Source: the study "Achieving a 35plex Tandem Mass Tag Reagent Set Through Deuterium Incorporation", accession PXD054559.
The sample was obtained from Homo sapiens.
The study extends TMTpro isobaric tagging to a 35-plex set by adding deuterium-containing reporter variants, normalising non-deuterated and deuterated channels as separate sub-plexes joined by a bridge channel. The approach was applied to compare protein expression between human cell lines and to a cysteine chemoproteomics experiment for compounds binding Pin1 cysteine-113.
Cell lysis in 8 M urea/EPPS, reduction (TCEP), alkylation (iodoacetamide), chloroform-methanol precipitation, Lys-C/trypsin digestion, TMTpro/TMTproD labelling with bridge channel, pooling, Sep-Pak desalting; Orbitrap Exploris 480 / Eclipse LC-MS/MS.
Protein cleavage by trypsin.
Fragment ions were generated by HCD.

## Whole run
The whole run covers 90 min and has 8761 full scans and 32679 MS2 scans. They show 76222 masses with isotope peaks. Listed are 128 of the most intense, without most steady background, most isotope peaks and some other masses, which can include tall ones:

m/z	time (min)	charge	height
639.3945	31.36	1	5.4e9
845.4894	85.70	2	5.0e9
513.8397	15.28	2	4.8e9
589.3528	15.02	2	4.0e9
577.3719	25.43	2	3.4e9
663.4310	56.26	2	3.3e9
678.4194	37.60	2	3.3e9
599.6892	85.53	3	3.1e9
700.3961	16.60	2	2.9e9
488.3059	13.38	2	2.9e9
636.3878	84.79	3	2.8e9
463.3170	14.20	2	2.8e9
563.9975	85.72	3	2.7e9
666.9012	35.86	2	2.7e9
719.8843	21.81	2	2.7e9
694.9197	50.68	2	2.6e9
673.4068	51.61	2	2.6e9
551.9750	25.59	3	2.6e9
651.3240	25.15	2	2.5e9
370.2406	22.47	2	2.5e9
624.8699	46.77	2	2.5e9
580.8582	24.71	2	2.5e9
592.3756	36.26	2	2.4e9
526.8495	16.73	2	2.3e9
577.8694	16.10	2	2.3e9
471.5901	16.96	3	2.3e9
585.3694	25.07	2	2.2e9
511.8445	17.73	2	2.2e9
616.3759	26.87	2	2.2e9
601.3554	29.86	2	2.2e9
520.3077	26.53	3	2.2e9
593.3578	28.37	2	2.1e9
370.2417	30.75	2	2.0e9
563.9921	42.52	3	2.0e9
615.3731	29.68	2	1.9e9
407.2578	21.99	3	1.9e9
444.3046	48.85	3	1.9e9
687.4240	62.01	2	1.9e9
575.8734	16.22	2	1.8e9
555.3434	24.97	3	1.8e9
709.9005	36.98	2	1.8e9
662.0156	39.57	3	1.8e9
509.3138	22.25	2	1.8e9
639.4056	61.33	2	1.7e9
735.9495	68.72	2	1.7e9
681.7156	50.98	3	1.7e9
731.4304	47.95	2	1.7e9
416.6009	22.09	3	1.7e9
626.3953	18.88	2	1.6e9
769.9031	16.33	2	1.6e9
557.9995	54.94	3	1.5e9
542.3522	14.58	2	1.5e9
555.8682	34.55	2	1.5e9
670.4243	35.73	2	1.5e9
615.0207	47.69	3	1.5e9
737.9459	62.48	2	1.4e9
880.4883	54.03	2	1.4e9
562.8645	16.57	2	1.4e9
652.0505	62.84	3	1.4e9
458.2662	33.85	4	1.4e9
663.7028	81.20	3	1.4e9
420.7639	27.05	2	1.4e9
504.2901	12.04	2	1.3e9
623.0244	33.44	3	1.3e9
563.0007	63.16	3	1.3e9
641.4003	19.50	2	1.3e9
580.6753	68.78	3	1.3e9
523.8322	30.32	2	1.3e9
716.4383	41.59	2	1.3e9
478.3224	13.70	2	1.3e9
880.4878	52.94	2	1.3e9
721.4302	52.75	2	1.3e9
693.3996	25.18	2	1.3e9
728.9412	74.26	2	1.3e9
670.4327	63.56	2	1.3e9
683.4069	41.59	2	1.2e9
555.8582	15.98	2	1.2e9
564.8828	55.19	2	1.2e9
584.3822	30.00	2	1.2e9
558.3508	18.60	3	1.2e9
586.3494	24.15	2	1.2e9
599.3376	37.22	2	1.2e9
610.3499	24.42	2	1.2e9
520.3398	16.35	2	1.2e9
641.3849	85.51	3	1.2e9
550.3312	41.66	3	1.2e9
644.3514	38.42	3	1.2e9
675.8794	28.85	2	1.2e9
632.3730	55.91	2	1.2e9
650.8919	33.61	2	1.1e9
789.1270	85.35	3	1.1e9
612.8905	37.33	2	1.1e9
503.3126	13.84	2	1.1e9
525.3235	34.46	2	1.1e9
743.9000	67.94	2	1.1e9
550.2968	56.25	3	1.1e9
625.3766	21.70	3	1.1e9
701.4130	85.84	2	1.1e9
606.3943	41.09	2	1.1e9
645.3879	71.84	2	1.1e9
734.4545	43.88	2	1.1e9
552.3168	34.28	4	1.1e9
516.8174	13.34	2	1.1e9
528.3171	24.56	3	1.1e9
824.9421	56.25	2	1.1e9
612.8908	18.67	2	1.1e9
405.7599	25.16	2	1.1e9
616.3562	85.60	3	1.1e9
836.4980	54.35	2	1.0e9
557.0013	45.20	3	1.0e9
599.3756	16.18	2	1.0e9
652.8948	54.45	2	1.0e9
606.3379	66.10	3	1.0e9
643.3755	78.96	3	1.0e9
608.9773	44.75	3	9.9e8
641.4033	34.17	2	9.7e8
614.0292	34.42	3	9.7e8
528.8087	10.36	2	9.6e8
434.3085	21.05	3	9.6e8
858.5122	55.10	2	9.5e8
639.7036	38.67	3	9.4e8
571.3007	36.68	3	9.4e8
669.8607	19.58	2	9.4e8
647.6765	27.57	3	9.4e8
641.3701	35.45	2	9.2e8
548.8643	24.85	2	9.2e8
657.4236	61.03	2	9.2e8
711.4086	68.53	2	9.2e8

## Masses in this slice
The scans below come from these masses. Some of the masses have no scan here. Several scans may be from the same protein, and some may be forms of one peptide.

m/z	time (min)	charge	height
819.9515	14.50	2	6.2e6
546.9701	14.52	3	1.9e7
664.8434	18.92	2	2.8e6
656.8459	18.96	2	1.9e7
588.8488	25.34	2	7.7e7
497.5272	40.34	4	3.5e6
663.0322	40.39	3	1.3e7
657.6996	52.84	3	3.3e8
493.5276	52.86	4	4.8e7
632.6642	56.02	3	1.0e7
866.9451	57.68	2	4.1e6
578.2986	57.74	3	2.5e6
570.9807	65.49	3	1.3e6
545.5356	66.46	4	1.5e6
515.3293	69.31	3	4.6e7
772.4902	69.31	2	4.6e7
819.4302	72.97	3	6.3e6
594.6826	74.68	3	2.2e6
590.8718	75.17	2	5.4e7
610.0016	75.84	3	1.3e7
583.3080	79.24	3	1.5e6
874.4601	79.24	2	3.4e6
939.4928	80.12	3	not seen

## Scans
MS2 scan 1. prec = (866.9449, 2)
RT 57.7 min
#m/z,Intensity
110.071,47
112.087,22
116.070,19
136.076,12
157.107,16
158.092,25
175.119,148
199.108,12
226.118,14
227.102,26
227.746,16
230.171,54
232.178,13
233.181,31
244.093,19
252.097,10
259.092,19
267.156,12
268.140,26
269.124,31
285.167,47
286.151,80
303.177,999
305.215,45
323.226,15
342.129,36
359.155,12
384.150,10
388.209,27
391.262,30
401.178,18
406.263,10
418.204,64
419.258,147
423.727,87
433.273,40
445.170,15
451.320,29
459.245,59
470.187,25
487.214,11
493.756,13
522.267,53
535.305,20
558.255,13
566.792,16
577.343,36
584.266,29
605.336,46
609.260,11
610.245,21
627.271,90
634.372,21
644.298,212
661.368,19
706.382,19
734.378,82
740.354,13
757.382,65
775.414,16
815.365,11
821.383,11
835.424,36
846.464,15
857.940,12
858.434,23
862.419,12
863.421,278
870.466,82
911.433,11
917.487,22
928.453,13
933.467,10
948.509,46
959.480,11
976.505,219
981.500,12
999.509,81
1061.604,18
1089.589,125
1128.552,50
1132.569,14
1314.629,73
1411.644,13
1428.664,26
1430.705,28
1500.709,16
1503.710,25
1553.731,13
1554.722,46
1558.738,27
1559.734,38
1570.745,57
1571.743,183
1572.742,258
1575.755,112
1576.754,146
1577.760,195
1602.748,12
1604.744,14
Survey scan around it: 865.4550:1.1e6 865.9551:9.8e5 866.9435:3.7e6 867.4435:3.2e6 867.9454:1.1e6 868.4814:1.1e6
Fragment ions: [(175.12, "y1"), (303.18, "y2"), (418.20, "y3"), (644.30, "y5"), (757.38, "y6"), (870.47, "y7"), (999.51, "y8"), (1128.55, "y9"), (1314.63, "y10"), (419.26, "b1"), (605.34, "b2"), (734.38, "b3"), (863.42, "b4"), (976.51, "b5"), (1089.59, "b6"), (1430.71, "b9"), (157.11, "y1-H2O"), (158.09, "y1-NH3"), (285.17, "y2-H2O"), (286.15, "y2-NH3"), (401.18, "y3-NH3"), (627.27, "y5-NH3"), (740.35, "y6-NH3"), (981.50, "y8-H2O"), (959.48, "b5-NH3"), (391.26, "a1"), (577.34, "a2"), (706.38, "a3"), (835.42, "a4"), (948.51, "a5"), (857.94, "precursor-H2O 2+"), (858.43, "precursor-NH3 2+"), (199.11, "internal PE-CO"), (227.10, "internal PE"), (244.09, "internal DQ"), (259.09, "internal EE"), (342.13, "internal PED"), (445.17, "internal WEE"), (470.19, "internal PEDQ"), (558.26, "internal WEEI"), (112.09, "immonium R-NH3"), (305.22, "cleaved tag")]
First choice: [TMTpro]-NWEEIIPEDQR (99%)

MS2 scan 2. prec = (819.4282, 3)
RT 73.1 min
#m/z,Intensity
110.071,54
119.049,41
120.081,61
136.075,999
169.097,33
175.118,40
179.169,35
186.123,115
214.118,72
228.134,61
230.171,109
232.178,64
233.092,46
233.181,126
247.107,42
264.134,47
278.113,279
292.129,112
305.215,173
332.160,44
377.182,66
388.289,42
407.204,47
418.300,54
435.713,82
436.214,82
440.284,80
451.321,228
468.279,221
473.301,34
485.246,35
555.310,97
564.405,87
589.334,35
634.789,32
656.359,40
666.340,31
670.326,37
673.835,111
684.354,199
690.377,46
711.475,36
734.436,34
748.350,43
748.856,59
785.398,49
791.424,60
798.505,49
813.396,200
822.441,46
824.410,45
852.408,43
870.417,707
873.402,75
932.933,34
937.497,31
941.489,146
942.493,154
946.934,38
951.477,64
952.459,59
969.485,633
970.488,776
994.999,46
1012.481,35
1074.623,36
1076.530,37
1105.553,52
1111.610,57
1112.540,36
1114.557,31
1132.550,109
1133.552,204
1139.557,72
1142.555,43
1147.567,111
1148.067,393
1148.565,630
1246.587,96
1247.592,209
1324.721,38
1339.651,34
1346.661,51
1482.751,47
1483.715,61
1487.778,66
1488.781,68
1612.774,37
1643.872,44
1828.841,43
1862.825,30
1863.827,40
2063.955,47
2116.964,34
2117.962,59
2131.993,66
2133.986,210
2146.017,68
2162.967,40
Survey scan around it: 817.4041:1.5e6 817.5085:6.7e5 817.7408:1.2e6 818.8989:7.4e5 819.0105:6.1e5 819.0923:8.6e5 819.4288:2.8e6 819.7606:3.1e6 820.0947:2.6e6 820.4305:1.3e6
Fragment ions: none made
First choice: not identified

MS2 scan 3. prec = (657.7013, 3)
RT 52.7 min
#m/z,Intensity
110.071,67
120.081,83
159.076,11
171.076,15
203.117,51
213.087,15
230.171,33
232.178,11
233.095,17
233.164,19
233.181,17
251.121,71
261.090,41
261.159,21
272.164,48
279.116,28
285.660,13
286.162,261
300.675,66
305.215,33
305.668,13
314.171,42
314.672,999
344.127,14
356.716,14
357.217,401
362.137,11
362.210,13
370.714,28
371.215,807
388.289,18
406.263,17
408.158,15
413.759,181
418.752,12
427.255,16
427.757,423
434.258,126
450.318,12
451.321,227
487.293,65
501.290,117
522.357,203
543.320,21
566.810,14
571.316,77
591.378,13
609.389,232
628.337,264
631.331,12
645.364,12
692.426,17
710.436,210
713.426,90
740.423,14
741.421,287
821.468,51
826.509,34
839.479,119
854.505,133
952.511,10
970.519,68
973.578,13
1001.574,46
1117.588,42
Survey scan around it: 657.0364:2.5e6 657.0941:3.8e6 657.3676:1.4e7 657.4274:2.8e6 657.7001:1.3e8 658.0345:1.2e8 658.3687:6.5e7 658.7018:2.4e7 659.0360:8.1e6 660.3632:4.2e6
Fragment ions: [(451.32, "y1"), (522.36, "y2"), (609.39, "y3"), (710.44, "y4"), (839.48, "y5"), (970.52, "y6"), (1117.59, "y7"), (434.26, "b1"), (571.32, "b2"), (286.16, "b2 2+"), (628.34, "b3"), (314.67, "b3 2+"), (741.42, "b4"), (371.22, "b4 2+"), (854.51, "b5"), (427.76, "b5 2+"), (1001.57, "b6"), (501.29, "b6 2+"), (566.81, "b7 2+"), (631.33, "b8 2+"), (591.38, "y3-H2O"), (692.43, "y4-H2O"), (821.47, "y5-H2O"), (952.51, "y6-H2O"), (305.67, "b3-H2O 2+"), (362.21, "b4-H2O 2+"), (418.75, "b5-H2O 2+"), (406.26, "a1"), (543.32, "a2"), (713.43, "a4"), (826.51, "a5"), (973.58, "a6"), (159.08, "internal SA"), (233.10, "internal ME-CO"), (233.16, "internal IF-CO"), (251.12, "internal FM-CO"), (261.09, "internal ME"), (261.16, "internal IF"), (279.12, "internal FM"), (344.13, "internal MET-H2O"), (362.14, "internal MET"), (408.16, "internal FME"), (110.07, "immonium H"), (120.08, "immonium F"), (305.22, "cleaved tag")]
First choice: [TMTpro]-EHGLIFMETSAK[TMTpro] (99%)

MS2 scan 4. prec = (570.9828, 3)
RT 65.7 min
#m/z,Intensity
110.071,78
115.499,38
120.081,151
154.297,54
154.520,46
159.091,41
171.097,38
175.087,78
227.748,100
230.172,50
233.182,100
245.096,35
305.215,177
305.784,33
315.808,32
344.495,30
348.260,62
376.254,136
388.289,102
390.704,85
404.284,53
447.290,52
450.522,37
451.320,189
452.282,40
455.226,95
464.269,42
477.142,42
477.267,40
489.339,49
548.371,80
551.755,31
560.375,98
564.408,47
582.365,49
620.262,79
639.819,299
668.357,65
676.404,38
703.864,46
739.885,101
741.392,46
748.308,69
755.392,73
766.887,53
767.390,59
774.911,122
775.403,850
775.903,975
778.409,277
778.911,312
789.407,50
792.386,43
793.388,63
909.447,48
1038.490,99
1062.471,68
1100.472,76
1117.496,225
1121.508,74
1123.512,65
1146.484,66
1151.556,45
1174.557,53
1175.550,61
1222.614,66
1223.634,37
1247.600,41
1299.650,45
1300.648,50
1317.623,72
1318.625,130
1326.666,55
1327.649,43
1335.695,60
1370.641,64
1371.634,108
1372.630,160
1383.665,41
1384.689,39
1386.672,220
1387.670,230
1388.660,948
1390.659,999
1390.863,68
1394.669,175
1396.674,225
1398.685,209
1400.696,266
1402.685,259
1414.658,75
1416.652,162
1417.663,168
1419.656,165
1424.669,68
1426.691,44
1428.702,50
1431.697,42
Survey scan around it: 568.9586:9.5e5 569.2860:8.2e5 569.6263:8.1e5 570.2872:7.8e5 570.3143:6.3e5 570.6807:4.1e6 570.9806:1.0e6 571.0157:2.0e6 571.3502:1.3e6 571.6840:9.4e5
Fragment ions: [(451.32, "y1"), (909.45, "y4"), (455.23, "y4 2+"), (1038.49, "y5"), (1151.56, "y6"), (1222.61, "y7"), (1335.70, "y8"), (668.36, "y8 2+"), (376.25, "b1"), (489.34, "b2"), (560.38, "b3"), (741.39, "y3-NH3"), (348.26, "a1"), (120.08, "immonium F"), (305.22, "cleaved tag")]
First choice: [TMTpro]-ALAIEEFC[Carbamidomethyl]K[TMTpro] with a sodium ion in place of a proton (+21.982 Da); the site is not settled (40%)

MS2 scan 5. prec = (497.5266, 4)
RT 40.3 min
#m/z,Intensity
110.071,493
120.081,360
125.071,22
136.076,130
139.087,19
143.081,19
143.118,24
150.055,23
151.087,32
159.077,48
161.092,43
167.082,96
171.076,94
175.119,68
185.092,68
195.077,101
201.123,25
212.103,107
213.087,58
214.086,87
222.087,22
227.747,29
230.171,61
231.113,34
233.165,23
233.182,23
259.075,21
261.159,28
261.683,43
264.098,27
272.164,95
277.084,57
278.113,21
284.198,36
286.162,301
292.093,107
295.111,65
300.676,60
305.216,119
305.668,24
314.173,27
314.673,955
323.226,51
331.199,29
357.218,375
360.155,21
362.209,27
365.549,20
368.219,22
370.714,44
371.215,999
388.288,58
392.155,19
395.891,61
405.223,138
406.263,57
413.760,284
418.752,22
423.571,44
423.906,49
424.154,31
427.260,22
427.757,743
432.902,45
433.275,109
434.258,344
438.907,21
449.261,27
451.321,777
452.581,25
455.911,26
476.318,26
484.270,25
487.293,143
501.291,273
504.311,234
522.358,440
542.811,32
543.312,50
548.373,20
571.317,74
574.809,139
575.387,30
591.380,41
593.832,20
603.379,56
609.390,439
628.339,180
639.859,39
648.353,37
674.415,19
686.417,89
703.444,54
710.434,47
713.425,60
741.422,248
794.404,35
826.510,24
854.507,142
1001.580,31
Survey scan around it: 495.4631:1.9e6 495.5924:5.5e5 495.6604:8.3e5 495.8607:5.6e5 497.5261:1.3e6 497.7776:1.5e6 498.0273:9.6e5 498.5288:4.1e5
Compared with scan 3, the neutral mass is about 16.00 Da heavier. Shared peaks include that scan's b5, b5 2+, b6, b6 2+, y1, y2, y3 and y4. Shifted by that mass, divided by the ion's charge: that scan's b7 2+ to 574.81.
Fragment ions: [(451.32, "y1"), (522.36, "y2"), (261.68, "y2 2+"), (609.39, "y3"), (710.43, "y4"), (434.26, "b1"), (571.32, "b2"), (286.16, "b2 2+"), (628.34, "b3"), (314.67, "b3 2+"), (741.42, "b4"), (371.22, "b4 2+"), (854.51, "b5"), (427.76, "b5 2+"), (1001.58, "b6"), (501.29, "b6 2+"), (574.81, "b7 2+"), (591.38, "y3-H2O"), (305.67, "b3-H2O 2+"), (362.21, "b4-H2O 2+"), (418.75, "b5-H2O 2+"), (406.26, "a1"), (713.43, "a4"), (826.51, "a5"), (159.08, "internal SA"), (233.17, "internal IF-CO"), (259.08, "internal M[Oxidation]E-H2O"), (261.16, "internal IF"), (277.08, "internal M[Oxidation]E"), (284.20, "internal GLI"), (295.11, "internal FM[Oxidation]"), (424.15, "internal FM[Oxidation]E"), (110.07, "immonium H"), (120.08, "immonium F"), (305.22, "cleaved tag")]
First choice: [TMTpro]-EHGLIFM[Oxidation]ETSAK[TMTpro] (99%)

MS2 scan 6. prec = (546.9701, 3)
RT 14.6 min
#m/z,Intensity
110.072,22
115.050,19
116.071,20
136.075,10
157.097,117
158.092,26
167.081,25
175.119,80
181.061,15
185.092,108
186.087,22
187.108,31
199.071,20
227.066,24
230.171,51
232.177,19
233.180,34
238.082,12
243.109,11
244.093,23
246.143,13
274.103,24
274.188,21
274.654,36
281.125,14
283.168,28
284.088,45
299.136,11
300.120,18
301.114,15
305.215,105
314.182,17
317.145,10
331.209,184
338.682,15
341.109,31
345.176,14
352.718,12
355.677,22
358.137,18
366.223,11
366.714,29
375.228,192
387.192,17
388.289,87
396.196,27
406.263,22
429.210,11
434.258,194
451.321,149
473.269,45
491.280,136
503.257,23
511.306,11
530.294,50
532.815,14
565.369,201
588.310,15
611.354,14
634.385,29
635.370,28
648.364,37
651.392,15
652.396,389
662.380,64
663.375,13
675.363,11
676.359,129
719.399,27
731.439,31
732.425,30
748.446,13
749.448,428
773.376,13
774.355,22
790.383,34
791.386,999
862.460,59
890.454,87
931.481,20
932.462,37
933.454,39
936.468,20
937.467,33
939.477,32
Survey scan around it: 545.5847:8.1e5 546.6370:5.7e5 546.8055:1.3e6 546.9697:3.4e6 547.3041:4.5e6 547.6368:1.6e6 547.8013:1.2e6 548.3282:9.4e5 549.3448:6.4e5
Fragment ions: [(451.32, "y1"), (565.37, "y2"), (652.40, "y3"), (749.45, "y4"), (375.23, "y4 2+"), (434.26, "b1"), (491.28, "b2"), (676.36, "b4"), (791.39, "b5"), (890.45, "b6"), (634.39, "y3-H2O"), (635.37, "y3-NH3"), (731.44, "y4-H2O"), (732.43, "y4-NH3"), (366.22, "y4-H2O 2+"), (366.71, "y4-NH3 2+"), (473.27, "b2-H2O"), (530.29, "b3-H2O"), (773.38, "b5-H2O"), (774.36, "b5-NH3"), (406.26, "a1"), (648.36, "a4"), (862.46, "a6"), (115.05, "internal GG"), (157.10, "internal PS-CO"), (158.09, "internal GQ-CO"), (167.08, "internal PS-H2O"), (185.09, "internal PS"), (186.09, "internal GQ"), (243.11, "internal GGQ"), (244.09, "internal QD"), (281.13, "internal PSN-H2O"), (299.14, "internal PSN"), (301.11, "internal GQD"), (358.14, "internal GGQD"), (305.22, "cleaved tag")]
First choice: [TMTpro]-EGGQDVPSNK[TMTpro] (99%)

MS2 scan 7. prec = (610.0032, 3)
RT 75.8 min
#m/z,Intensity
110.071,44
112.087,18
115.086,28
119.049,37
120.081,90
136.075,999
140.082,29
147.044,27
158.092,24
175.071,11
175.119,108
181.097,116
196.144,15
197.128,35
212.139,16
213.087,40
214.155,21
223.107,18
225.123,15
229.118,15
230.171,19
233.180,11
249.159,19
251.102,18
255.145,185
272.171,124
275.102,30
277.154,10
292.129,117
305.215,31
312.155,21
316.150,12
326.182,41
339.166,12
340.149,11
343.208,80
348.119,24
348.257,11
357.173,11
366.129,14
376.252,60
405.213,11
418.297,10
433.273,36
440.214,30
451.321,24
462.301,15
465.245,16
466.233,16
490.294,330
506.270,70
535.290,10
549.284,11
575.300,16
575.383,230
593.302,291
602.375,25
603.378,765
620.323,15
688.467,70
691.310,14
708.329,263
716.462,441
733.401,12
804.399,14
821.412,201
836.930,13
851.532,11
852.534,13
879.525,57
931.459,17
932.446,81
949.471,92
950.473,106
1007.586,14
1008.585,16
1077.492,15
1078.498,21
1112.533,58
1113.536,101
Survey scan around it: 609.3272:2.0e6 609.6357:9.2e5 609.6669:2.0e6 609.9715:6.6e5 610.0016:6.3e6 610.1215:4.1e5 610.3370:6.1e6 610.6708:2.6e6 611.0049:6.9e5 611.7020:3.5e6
Fragment ions: [(175.12, "y1"), (272.17, "y2"), (343.21, "y3"), (506.27, "y4"), (593.30, "y5"), (708.33, "y6"), (821.41, "y7"), (949.47, "y8"), (1112.53, "y9"), (376.25, "b1"), (433.27, "b2"), (490.29, "b3"), (603.38, "b4"), (716.46, "b5"), (879.53, "b6"), (1007.59, "b7"), (158.09, "y1-NH3"), (255.15, "y2-NH3"), (326.18, "y3-NH3"), (691.31, "y6-NH3"), (931.46, "y8-H2O"), (932.45, "y8-NH3"), (466.23, "y8-H2O 2+"), (348.26, "a1"), (462.30, "a3"), (575.38, "a4"), (688.47, "a5"), (851.53, "a6"), (223.11, "internal SY-CO"), (229.12, "internal LD"), (249.16, "internal IY-CO"), (251.10, "internal SY"), (277.15, "internal IY"), (292.13, "internal YQ"), (316.15, "internal LDS"), (348.12, "internal DSY-H2O"), (366.13, "internal DSY"), (405.21, "internal IYQ"), (112.09, "immonium R-NH3"), (136.08, "immonium Y"), (305.22, "cleaved tag"), (950.47, "y8 isotope"), (1008.59, "b7 isotope")]
First choice: [TMTpro]-AGGLIYQLDSYAPR (99%)

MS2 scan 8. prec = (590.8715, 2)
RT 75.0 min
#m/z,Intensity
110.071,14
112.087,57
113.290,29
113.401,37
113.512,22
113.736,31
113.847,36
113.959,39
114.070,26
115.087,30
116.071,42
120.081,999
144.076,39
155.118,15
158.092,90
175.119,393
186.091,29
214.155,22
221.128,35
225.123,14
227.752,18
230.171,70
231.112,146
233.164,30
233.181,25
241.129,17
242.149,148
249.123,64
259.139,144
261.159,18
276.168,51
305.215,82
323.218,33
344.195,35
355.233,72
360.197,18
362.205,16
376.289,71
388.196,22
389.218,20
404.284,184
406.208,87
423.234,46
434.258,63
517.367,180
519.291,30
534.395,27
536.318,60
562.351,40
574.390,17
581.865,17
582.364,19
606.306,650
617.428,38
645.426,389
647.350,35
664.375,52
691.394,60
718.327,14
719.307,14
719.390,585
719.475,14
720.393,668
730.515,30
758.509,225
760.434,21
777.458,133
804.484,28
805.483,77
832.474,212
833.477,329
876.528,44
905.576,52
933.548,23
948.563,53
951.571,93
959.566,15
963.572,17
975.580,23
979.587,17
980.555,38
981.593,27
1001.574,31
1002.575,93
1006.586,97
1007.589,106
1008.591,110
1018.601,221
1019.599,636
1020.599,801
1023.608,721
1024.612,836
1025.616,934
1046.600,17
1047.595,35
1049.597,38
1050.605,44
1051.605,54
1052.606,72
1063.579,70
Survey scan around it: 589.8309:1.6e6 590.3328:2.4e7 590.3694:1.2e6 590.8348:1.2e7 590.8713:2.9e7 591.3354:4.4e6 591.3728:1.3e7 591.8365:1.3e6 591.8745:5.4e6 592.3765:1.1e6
Fragment ions: [(175.12, "y1"), (276.17, "y2"), (423.23, "y3"), (536.32, "y4"), (664.38, "y5"), (777.46, "y6"), (404.28, "b1"), (517.37, "b2"), (645.43, "b3"), (758.51, "b4"), (905.58, "b5"), (158.09, "y1-NH3"), (259.14, "y2-NH3"), (406.21, "y3-NH3"), (519.29, "y4-NH3"), (647.35, "y5-NH3"), (760.43, "y6-NH3"), (376.29, "a1"), (617.43, "a3"), (730.52, "a4"), (581.87, "precursor-H2O 2+"), (582.36, "precursor-NH3 2+"), (344.20, "internal LFT-H2O"), (355.23, "internal LQL"), (362.21, "internal LFT"), (389.22, "internal QLF"), (112.09, "immonium R-NH3"), (120.08, "immonium F"), (305.22, "cleaved tag")]
First choice: [TMTpro]-VLQLFTR (99%)

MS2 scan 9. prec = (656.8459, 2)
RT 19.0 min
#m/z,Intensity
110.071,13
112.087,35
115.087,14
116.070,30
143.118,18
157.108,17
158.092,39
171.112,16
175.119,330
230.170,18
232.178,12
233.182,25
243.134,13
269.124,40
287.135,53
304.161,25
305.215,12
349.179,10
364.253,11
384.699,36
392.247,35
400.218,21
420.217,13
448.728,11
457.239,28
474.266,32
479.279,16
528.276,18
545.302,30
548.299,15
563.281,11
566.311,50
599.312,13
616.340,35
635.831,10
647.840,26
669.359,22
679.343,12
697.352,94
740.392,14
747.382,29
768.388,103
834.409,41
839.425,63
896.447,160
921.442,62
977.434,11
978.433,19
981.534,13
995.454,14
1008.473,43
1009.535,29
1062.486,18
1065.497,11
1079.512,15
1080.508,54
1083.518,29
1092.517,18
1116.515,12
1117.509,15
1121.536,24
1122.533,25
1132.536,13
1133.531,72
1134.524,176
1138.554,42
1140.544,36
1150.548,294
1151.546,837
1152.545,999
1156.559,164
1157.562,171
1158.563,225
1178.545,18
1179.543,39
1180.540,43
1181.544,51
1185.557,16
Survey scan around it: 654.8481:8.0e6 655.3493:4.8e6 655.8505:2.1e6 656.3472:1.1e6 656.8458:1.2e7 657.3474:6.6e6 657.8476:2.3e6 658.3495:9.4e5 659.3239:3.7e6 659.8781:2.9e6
Fragment ions: [(175.12, "y1"), (304.16, "y2"), (474.27, "y4"), (545.30, "y5"), (616.34, "y6"), (747.38, "y7"), (834.41, "y8"), (921.44, "y9"), (392.25, "b1"), (479.28, "b2"), (566.31, "b3"), (697.35, "b4"), (768.39, "b5"), (839.43, "b6"), (896.45, "b7"), (1009.54, "b8"), (157.11, "y1-H2O"), (158.09, "y1-NH3"), (287.14, "y2-NH3"), (400.22, "y3-NH3"), (457.24, "y4-NH3"), (528.28, "y5-NH3"), (599.31, "y6-NH3"), (548.30, "b3-H2O"), (679.34, "b4-H2O"), (364.25, "a1"), (669.36, "a4"), (740.39, "a5"), (981.53, "a8"), (647.84, "precursor-H2O 2+"), (112.09, "immonium R-NH3"), (305.22, "cleaved tag")]
First choice: [TMTpro]-SSSMAAGLER (99%)

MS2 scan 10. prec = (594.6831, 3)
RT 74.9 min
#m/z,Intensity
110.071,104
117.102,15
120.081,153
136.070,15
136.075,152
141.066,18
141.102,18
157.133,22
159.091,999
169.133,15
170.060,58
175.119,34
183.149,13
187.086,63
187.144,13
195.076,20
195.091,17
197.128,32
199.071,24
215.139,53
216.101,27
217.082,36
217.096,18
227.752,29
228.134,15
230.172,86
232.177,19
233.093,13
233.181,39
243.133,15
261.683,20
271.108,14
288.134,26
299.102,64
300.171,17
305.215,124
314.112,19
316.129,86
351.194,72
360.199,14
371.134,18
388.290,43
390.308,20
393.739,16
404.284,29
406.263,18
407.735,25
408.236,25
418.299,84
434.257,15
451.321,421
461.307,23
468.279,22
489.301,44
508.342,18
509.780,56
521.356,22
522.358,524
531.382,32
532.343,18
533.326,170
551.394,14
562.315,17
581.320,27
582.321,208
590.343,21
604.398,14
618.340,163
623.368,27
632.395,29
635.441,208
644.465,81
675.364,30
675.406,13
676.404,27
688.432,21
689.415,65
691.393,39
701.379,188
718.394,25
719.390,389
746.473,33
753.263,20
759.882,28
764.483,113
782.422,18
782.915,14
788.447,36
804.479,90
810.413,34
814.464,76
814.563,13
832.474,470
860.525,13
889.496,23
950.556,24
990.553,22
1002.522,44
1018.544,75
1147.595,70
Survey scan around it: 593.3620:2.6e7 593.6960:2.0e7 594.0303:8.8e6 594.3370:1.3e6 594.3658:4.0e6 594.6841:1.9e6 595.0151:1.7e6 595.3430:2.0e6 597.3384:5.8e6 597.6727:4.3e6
Fragment ions: [(451.32, "y1"), (522.36, "y2"), (261.68, "y2 2+"), (635.44, "y3"), (764.48, "y4"), (950.56, "y5"), (489.30, "b2"), (618.34, "b3"), (719.39, "b4"), (832.47, "b5"), (1018.54, "b6"), (1147.60, "b7"), (746.47, "y4-H2O"), (701.38, "b4-H2O"), (814.46, "b5-H2O"), (461.31, "a2"), (590.34, "a3"), (691.39, "a4"), (804.48, "a5"), (990.55, "a6"), (187.14, "internal TL-CO"), (197.13, "internal TL-H2O"), (199.07, "internal SE-H2O"), (215.14, "internal TL"), (217.08, "internal SE"), (243.13, "internal EI"), (288.13, "internal WE-CO"), (300.17, "internal LW"), (316.13, "internal WE"), (159.09, "immonium W"), (305.22, "cleaved tag")]
First choice: [TMTpro]-PSETLWEIAK[TMTpro] (99%)

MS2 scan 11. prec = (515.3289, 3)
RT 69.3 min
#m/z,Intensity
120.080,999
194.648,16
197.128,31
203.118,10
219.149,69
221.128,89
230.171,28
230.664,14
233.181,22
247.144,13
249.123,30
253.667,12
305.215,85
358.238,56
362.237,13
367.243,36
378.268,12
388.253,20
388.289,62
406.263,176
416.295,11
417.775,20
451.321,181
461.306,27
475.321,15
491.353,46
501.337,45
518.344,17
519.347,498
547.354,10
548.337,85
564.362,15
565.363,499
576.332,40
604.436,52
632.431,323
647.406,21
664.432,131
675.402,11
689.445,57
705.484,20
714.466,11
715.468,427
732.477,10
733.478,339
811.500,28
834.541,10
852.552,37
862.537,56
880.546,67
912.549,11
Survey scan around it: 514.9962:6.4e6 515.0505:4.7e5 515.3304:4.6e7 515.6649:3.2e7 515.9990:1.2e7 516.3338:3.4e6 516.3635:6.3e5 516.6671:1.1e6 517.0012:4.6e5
Fragment ions: [(451.32, "y1"), (565.36, "y2"), (664.43, "y3"), (811.50, "y4"), (912.55, "y5"), (406.26, "b1"), (519.35, "b2"), (632.43, "b3"), (733.48, "b4"), (880.55, "b5"), (547.35, "y2-H2O"), (548.34, "y2-NH3"), (647.41, "y3-NH3"), (501.34, "b2-H2O"), (715.47, "b4-H2O"), (862.54, "b5-H2O"), (378.27, "a1"), (491.35, "a2"), (604.44, "a3"), (705.48, "a4"), (852.55, "a5"), (219.15, "internal FV-CO"), (221.13, "internal TF-CO"), (247.14, "internal FV"), (249.12, "internal TF"), (120.08, "immonium F"), (305.22, "cleaved tag")]
First choice: [TMTpro]-TLITFVNK[TMTpro] (99%)

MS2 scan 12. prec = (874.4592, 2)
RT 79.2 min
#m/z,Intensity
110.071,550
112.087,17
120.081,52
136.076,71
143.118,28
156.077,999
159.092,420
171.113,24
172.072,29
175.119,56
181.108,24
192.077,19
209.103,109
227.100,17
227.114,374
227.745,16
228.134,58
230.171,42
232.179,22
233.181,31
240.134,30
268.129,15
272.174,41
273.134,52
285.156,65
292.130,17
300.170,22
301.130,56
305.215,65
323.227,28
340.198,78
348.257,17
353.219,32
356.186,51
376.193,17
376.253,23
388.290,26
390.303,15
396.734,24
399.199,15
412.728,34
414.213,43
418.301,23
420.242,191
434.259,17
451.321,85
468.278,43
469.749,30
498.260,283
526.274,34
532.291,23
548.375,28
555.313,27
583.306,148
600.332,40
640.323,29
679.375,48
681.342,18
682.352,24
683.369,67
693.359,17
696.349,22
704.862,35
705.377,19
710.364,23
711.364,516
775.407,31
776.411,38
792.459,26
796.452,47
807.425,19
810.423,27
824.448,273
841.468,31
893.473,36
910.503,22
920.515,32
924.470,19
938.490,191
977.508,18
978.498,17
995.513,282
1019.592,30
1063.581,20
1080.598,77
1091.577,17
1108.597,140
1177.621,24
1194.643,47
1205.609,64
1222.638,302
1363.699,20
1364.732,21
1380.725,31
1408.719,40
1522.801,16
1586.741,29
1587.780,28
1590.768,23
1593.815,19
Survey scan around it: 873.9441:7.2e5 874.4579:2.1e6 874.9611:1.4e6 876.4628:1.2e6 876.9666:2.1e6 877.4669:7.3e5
Fragment ions: [(156.08, "y1"), (227.11, "y2"), (340.20, "y3"), (526.27, "y4"), (640.32, "y5"), (810.42, "y7"), (924.47, "y8"), (420.24, "b1"), (583.31, "b2"), (711.36, "b3"), (824.45, "b4"), (938.49, "b5"), (995.51, "b6"), (1108.60, "b7"), (1222.64, "b8"), (1408.72, "b9"), (209.10, "y2-H2O"), (693.36, "b3-H2O"), (807.43, "b4-NH3"), (977.51, "b6-H2O"), (1091.58, "b7-NH3"), (1205.61, "b8-NH3"), (555.31, "a2"), (683.37, "a3"), (796.45, "a4"), (1080.60, "a7"), (1194.64, "a8"), (1380.73, "a9"), (143.12, "internal GL-CO"), (171.11, "internal GL"), (172.07, "internal NG"), (228.13, "internal LN"), (272.17, "internal WL-CO"), (273.13, "internal NW-CO"), (285.16, "internal LNG"), (292.13, "internal YQ"), (300.17, "internal WL"), (301.13, "internal NW"), (399.20, "internal NGLN"), (414.21, "internal LNW"), (110.07, "immonium H"), (136.08, "immonium Y"), (159.09, "immonium W"), (305.22, "cleaved tag")]
First choice: [TMTpro]-DYQLNGLNWLAH (99%)

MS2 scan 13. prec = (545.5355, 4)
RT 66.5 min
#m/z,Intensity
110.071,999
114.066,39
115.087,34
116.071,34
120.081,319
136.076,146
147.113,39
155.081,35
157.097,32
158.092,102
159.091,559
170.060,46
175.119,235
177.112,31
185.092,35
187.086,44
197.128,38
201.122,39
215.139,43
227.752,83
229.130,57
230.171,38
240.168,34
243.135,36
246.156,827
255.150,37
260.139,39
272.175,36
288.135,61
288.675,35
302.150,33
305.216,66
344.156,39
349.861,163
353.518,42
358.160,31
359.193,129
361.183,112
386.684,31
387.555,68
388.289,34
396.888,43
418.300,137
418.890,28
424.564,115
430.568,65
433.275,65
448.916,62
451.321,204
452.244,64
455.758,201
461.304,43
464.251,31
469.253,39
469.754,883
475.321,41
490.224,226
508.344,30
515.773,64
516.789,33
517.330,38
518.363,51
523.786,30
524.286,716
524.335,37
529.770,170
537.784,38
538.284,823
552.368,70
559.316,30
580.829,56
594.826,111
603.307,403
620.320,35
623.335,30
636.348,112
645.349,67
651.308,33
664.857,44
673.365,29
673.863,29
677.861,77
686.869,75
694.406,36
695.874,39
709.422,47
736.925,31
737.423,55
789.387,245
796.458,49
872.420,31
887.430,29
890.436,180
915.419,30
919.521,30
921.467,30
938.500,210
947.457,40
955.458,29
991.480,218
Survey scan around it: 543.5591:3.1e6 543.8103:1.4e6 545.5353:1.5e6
Fragment ions: [(175.12, "y1"), (246.16, "y2"), (361.18, "y3"), (490.22, "y4"), (603.31, "y5"), (789.39, "y6"), (890.44, "y7"), (991.48, "y8"), (288.68, "b2 2+"), (938.50, "b5"), (469.75, "b5 2+"), (538.28, "b6 2+"), (359.19, "b6 3+"), (594.83, "b7 2+"), (396.89, "b7 3+"), (645.35, "b8 2+"), (430.57, "b8 3+"), (695.87, "b9 2+"), (464.25, "b9 3+"), (158.09, "y1-NH3"), (229.13, "y2-NH3"), (344.16, "y3-NH3"), (386.68, "y6-NH3 2+"), (872.42, "y7-H2O"), (559.32, "b2-NH3"), (921.47, "b5-NH3"), (529.77, "b6-NH3 2+"), (636.35, "b8-H2O 2+"), (686.87, "b9-H2O 2+"), (197.13, "internal LT-H2O"), (215.14, "internal LT"), (243.14, "internal LE"), (260.14, "internal TW-CO"), (288.14, "internal TW"), (358.16, "internal LED"), (110.07, "immonium H"), (120.08, "immonium F"), (159.09, "immonium W"), (305.22, "cleaved tag")]
First choice: [TMTpro]-RDTFNHLTTWLEDAR (99%)

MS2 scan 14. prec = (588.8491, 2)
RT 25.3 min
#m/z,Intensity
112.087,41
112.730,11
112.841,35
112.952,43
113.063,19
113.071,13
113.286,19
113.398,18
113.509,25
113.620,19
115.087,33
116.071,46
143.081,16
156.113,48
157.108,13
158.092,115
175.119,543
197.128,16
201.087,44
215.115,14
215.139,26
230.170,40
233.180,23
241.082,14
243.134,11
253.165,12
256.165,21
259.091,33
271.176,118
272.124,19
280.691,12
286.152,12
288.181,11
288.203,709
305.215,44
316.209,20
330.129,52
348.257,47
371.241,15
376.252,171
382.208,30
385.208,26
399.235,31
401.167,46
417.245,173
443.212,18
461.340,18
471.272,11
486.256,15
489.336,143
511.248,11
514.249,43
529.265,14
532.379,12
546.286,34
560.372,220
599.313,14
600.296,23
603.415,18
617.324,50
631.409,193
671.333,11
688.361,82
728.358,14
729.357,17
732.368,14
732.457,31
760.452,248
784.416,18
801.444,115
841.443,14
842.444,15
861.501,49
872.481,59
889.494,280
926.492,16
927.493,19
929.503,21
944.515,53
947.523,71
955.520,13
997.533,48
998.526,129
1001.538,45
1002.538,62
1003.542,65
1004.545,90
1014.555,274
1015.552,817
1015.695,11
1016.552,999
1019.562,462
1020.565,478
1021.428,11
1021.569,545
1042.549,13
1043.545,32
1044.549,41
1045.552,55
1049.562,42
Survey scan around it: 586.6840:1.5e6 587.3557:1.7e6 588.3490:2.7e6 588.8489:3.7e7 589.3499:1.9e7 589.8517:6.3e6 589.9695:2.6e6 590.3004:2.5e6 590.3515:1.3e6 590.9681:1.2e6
Fragment ions: [(175.12, "y1"), (288.20, "y2"), (417.25, "y3"), (546.29, "y4"), (617.32, "y5"), (688.36, "y6"), (801.44, "y7"), (376.25, "b1"), (489.34, "b2"), (560.37, "b3"), (631.41, "b4"), (760.45, "b5"), (889.49, "b6"), (157.11, "y1-H2O"), (158.09, "y1-NH3"), (271.18, "y2-NH3"), (399.24, "y3-H2O"), (529.27, "y4-NH3"), (599.31, "y5-H2O"), (600.30, "y5-NH3"), (671.33, "y6-NH3"), (784.42, "y7-NH3"), (348.26, "a1"), (461.34, "a2"), (532.38, "a3"), (603.42, "a4"), (732.46, "a5"), (861.50, "a6"), (256.17, "internal LAA"), (272.12, "internal AAE"), (330.13, "internal AEE"), (385.21, "internal LAAE"), (401.17, "internal AAEE"), (443.21, "internal AEEI"), (112.09, "immonium R-NH3"), (305.22, "cleaved tag")]
First choice: [TMTpro]-ALAAEEIR (99%)

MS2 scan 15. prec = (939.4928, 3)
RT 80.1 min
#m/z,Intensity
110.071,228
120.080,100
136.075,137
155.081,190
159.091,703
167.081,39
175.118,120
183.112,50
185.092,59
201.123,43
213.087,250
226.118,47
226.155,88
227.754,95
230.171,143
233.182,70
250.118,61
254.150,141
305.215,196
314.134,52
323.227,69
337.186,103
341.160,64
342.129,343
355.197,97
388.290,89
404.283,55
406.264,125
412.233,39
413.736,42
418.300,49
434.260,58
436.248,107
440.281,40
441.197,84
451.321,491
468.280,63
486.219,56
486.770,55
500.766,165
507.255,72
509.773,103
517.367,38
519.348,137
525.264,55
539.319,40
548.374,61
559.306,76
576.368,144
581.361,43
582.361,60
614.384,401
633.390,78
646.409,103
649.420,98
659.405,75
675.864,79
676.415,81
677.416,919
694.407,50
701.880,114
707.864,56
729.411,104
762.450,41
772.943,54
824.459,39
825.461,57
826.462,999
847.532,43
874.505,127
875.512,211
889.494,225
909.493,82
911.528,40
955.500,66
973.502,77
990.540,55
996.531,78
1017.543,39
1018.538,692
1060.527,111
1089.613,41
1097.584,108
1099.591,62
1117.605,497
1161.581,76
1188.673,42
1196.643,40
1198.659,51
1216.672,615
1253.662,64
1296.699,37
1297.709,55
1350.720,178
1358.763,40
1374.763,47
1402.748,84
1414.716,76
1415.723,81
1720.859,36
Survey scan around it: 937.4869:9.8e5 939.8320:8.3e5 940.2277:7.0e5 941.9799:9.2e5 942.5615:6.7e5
Fragment ions: [(451.32, "y1"), (614.38, "y2"), (729.41, "y3"), (826.46, "y4"), (413.74, "y4 2+"), (973.50, "y5"), (1060.53, "y6"), (1161.58, "y7"), (1414.72, "y10"), (707.86, "y10 2+"), (406.26, "b1"), (519.35, "b2"), (576.37, "b3"), (677.42, "b4"), (889.49, "b6"), (1018.54, "b7"), (1117.61, "b8"), (1216.67, "b9"), (1402.75, "b10"), (996.53, "y6-CH4SO"), (1097.58, "y7-CH4SO"), (1196.64, "y8-CH4SO"), (1253.66, "y9-CH4SO"), (1350.72, "y10-CH4SO"), (675.86, "y10-CH4SO 2+"), (659.41, "b4-H2O"), (1099.59, "b8-H2O"), (1198.66, "b9-H2O"), (548.37, "a3"), (649.42, "a4"), (990.54, "a7"), (1089.61, "a8"), (1188.67, "a9"), (1374.76, "a10"), (155.08, "internal PG"), (183.11, "internal VT-H2O"), (185.09, "internal PD-CO"), (201.12, "internal VT"), (213.09, "internal PD"), (254.15, "internal PGV"), (314.13, "internal TPD"), (341.16, "internal WPG"), (342.13, "internal PDE"), (355.20, "internal PGVT"), (441.20, "internal PDEV"), (136.08, "immonium Y"), (159.09, "immonium W"), (305.22, "cleaved tag"), (1415.72, "y10 isotope")]
First choice: [TMTpro]-TLGTPDEVVWPGVTSM[Oxidation]PDYK[TMTpro] (99%)

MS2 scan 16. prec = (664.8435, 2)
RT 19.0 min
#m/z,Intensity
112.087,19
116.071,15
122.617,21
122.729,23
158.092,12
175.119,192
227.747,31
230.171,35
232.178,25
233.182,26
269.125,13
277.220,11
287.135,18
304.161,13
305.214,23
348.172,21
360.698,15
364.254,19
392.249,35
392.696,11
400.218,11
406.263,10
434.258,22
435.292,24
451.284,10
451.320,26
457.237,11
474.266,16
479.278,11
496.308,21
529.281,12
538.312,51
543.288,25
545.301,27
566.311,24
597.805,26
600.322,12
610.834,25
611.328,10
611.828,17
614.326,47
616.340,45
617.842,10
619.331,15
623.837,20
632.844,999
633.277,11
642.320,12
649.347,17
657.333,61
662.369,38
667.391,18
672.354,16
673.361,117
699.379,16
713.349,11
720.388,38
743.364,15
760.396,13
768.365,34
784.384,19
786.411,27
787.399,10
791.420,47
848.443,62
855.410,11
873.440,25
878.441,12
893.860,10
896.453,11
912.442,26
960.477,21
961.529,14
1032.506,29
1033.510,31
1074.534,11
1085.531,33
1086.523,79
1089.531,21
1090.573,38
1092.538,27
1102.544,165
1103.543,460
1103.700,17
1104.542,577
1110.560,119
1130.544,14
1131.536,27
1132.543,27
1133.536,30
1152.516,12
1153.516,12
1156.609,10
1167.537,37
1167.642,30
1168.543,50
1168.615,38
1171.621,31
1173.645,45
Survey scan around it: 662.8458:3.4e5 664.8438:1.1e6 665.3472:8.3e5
Against scan 9, this peptide measures about 16.00 Da heavier. Shared peaks include that scan's b1, b2, b3, y1, y2, y4, y5 and y6. Shifted by that mass: scan 9's b4 to 713.35, b5 to 784.38, b6 to 855.41, b7 to 912.44.
Fragment ions: [(175.12, "y1"), (304.16, "y2"), (474.27, "y4"), (545.30, "y5"), (616.34, "y6"), (392.25, "b1"), (479.28, "b2"), (566.31, "b3"), (713.35, "b4"), (784.38, "b5"), (855.41, "b6"), (912.44, "b7"), (158.09, "y1-NH3"), (287.14, "y2-NH3"), (400.22, "y3-NH3"), (457.24, "y4-NH3"), (699.38, "y7-CH4SO"), (786.41, "y8-CH4SO"), (873.44, "y9-CH4SO"), (649.35, "b4-CH4SO"), (720.39, "b5-CH4SO"), (791.42, "b6-CH4SO"), (848.44, "b7-CH4SO"), (961.53, "b8-CH4SO"), (1090.57, "b9-CH4SO"), (364.25, "a1"), (451.28, "a2"), (538.31, "a3"), (632.84, "precursor-CH4SO 2+"), (112.09, "immonium R-NH3"), (305.21, "cleaved tag")]
First choice: [TMTpro]-SSSM[Oxidation]AAGLER (90%)

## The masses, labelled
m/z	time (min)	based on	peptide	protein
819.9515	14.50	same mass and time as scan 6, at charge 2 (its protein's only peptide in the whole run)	[TMTpro]-EGGQDVPSNK[TMTpro]	TBL1XR1 (rests on one peptide)
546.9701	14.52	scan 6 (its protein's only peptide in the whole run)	[TMTpro]-EGGQDVPSNK[TMTpro]	TBL1XR1 (rests on one peptide)
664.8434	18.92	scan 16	[TMTpro]-SSSM[Oxidation]AAGLER	BAIAP2
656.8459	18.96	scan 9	[TMTpro]-SSSMAAGLER	BAIAP2
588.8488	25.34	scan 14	[TMTpro]-ALAAEEIR	WRNIP1
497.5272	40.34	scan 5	[TMTpro]-EHGLIFM[Oxidation]ETSAK[TMTpro]	RAB2A (or a close relative)
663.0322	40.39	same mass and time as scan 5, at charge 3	[TMTpro]-EHGLIFM[Oxidation]ETSAK[TMTpro]	RAB2A (or a close relative)
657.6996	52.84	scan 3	[TMTpro]-EHGLIFMETSAK[TMTpro]	RAB2A (or a close relative)
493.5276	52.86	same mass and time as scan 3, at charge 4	[TMTpro]-EHGLIFMETSAK[TMTpro]	RAB2A (or a close relative)
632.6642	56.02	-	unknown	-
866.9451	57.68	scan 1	[TMTpro]-NWEEIIPEDQR	CHD1
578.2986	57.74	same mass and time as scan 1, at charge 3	[TMTpro]-NWEEIIPEDQR	CHD1
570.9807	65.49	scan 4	[TMTpro]-ALAIEEFC[Carbamidomethyl]K[TMTpro] with a sodium ion in place of a proton (+21.982 Da) (unlocalised) (only a guess)	ABHD10, if the peptide is right
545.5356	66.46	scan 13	[TMTpro]-RDTFNHLTTWLEDAR	RAB2A
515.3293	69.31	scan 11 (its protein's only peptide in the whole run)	[TMTpro]-TLITFVNK[TMTpro]	PARVA (rests on one peptide)
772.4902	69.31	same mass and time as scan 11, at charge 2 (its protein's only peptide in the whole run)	[TMTpro]-TLITFVNK[TMTpro]	PARVA (rests on one peptide)
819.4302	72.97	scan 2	unknown	-
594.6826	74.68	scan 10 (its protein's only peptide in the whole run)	[TMTpro]-PSETLWEIAK[TMTpro]	DYNC2LI1 (rests on one peptide)
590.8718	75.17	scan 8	[TMTpro]-VLQLFTR	NCAPD2
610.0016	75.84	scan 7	[TMTpro]-AGGLIYQLDSYAPR	TRAPPC4
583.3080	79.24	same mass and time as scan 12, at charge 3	[TMTpro]-DYQLNGLNWLAH	CHD1
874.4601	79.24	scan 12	[TMTpro]-DYQLNGLNWLAH	CHD1
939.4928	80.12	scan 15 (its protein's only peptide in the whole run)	[TMTpro]-TLGTPDEVVWPGVTSM[Oxidation]PDYK[TMTpro]	CDK2 (rests on one peptide)

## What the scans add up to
- Scans 1 and 12: 2 peptides of Chromodomain-helicase-DNA-binding protein 1 (CHD1, O14646). These scans cover residues 483-494 and 1042-1052 of its 1710 residues.
- Scans 3, 5 and 13: 2 peptides of Ras-related protein Rab-2A (RAB2A, P61019). These scans cover residues 91-105 and 140-151 of its 212 residues. 1 of the peptides could also come from a close relative.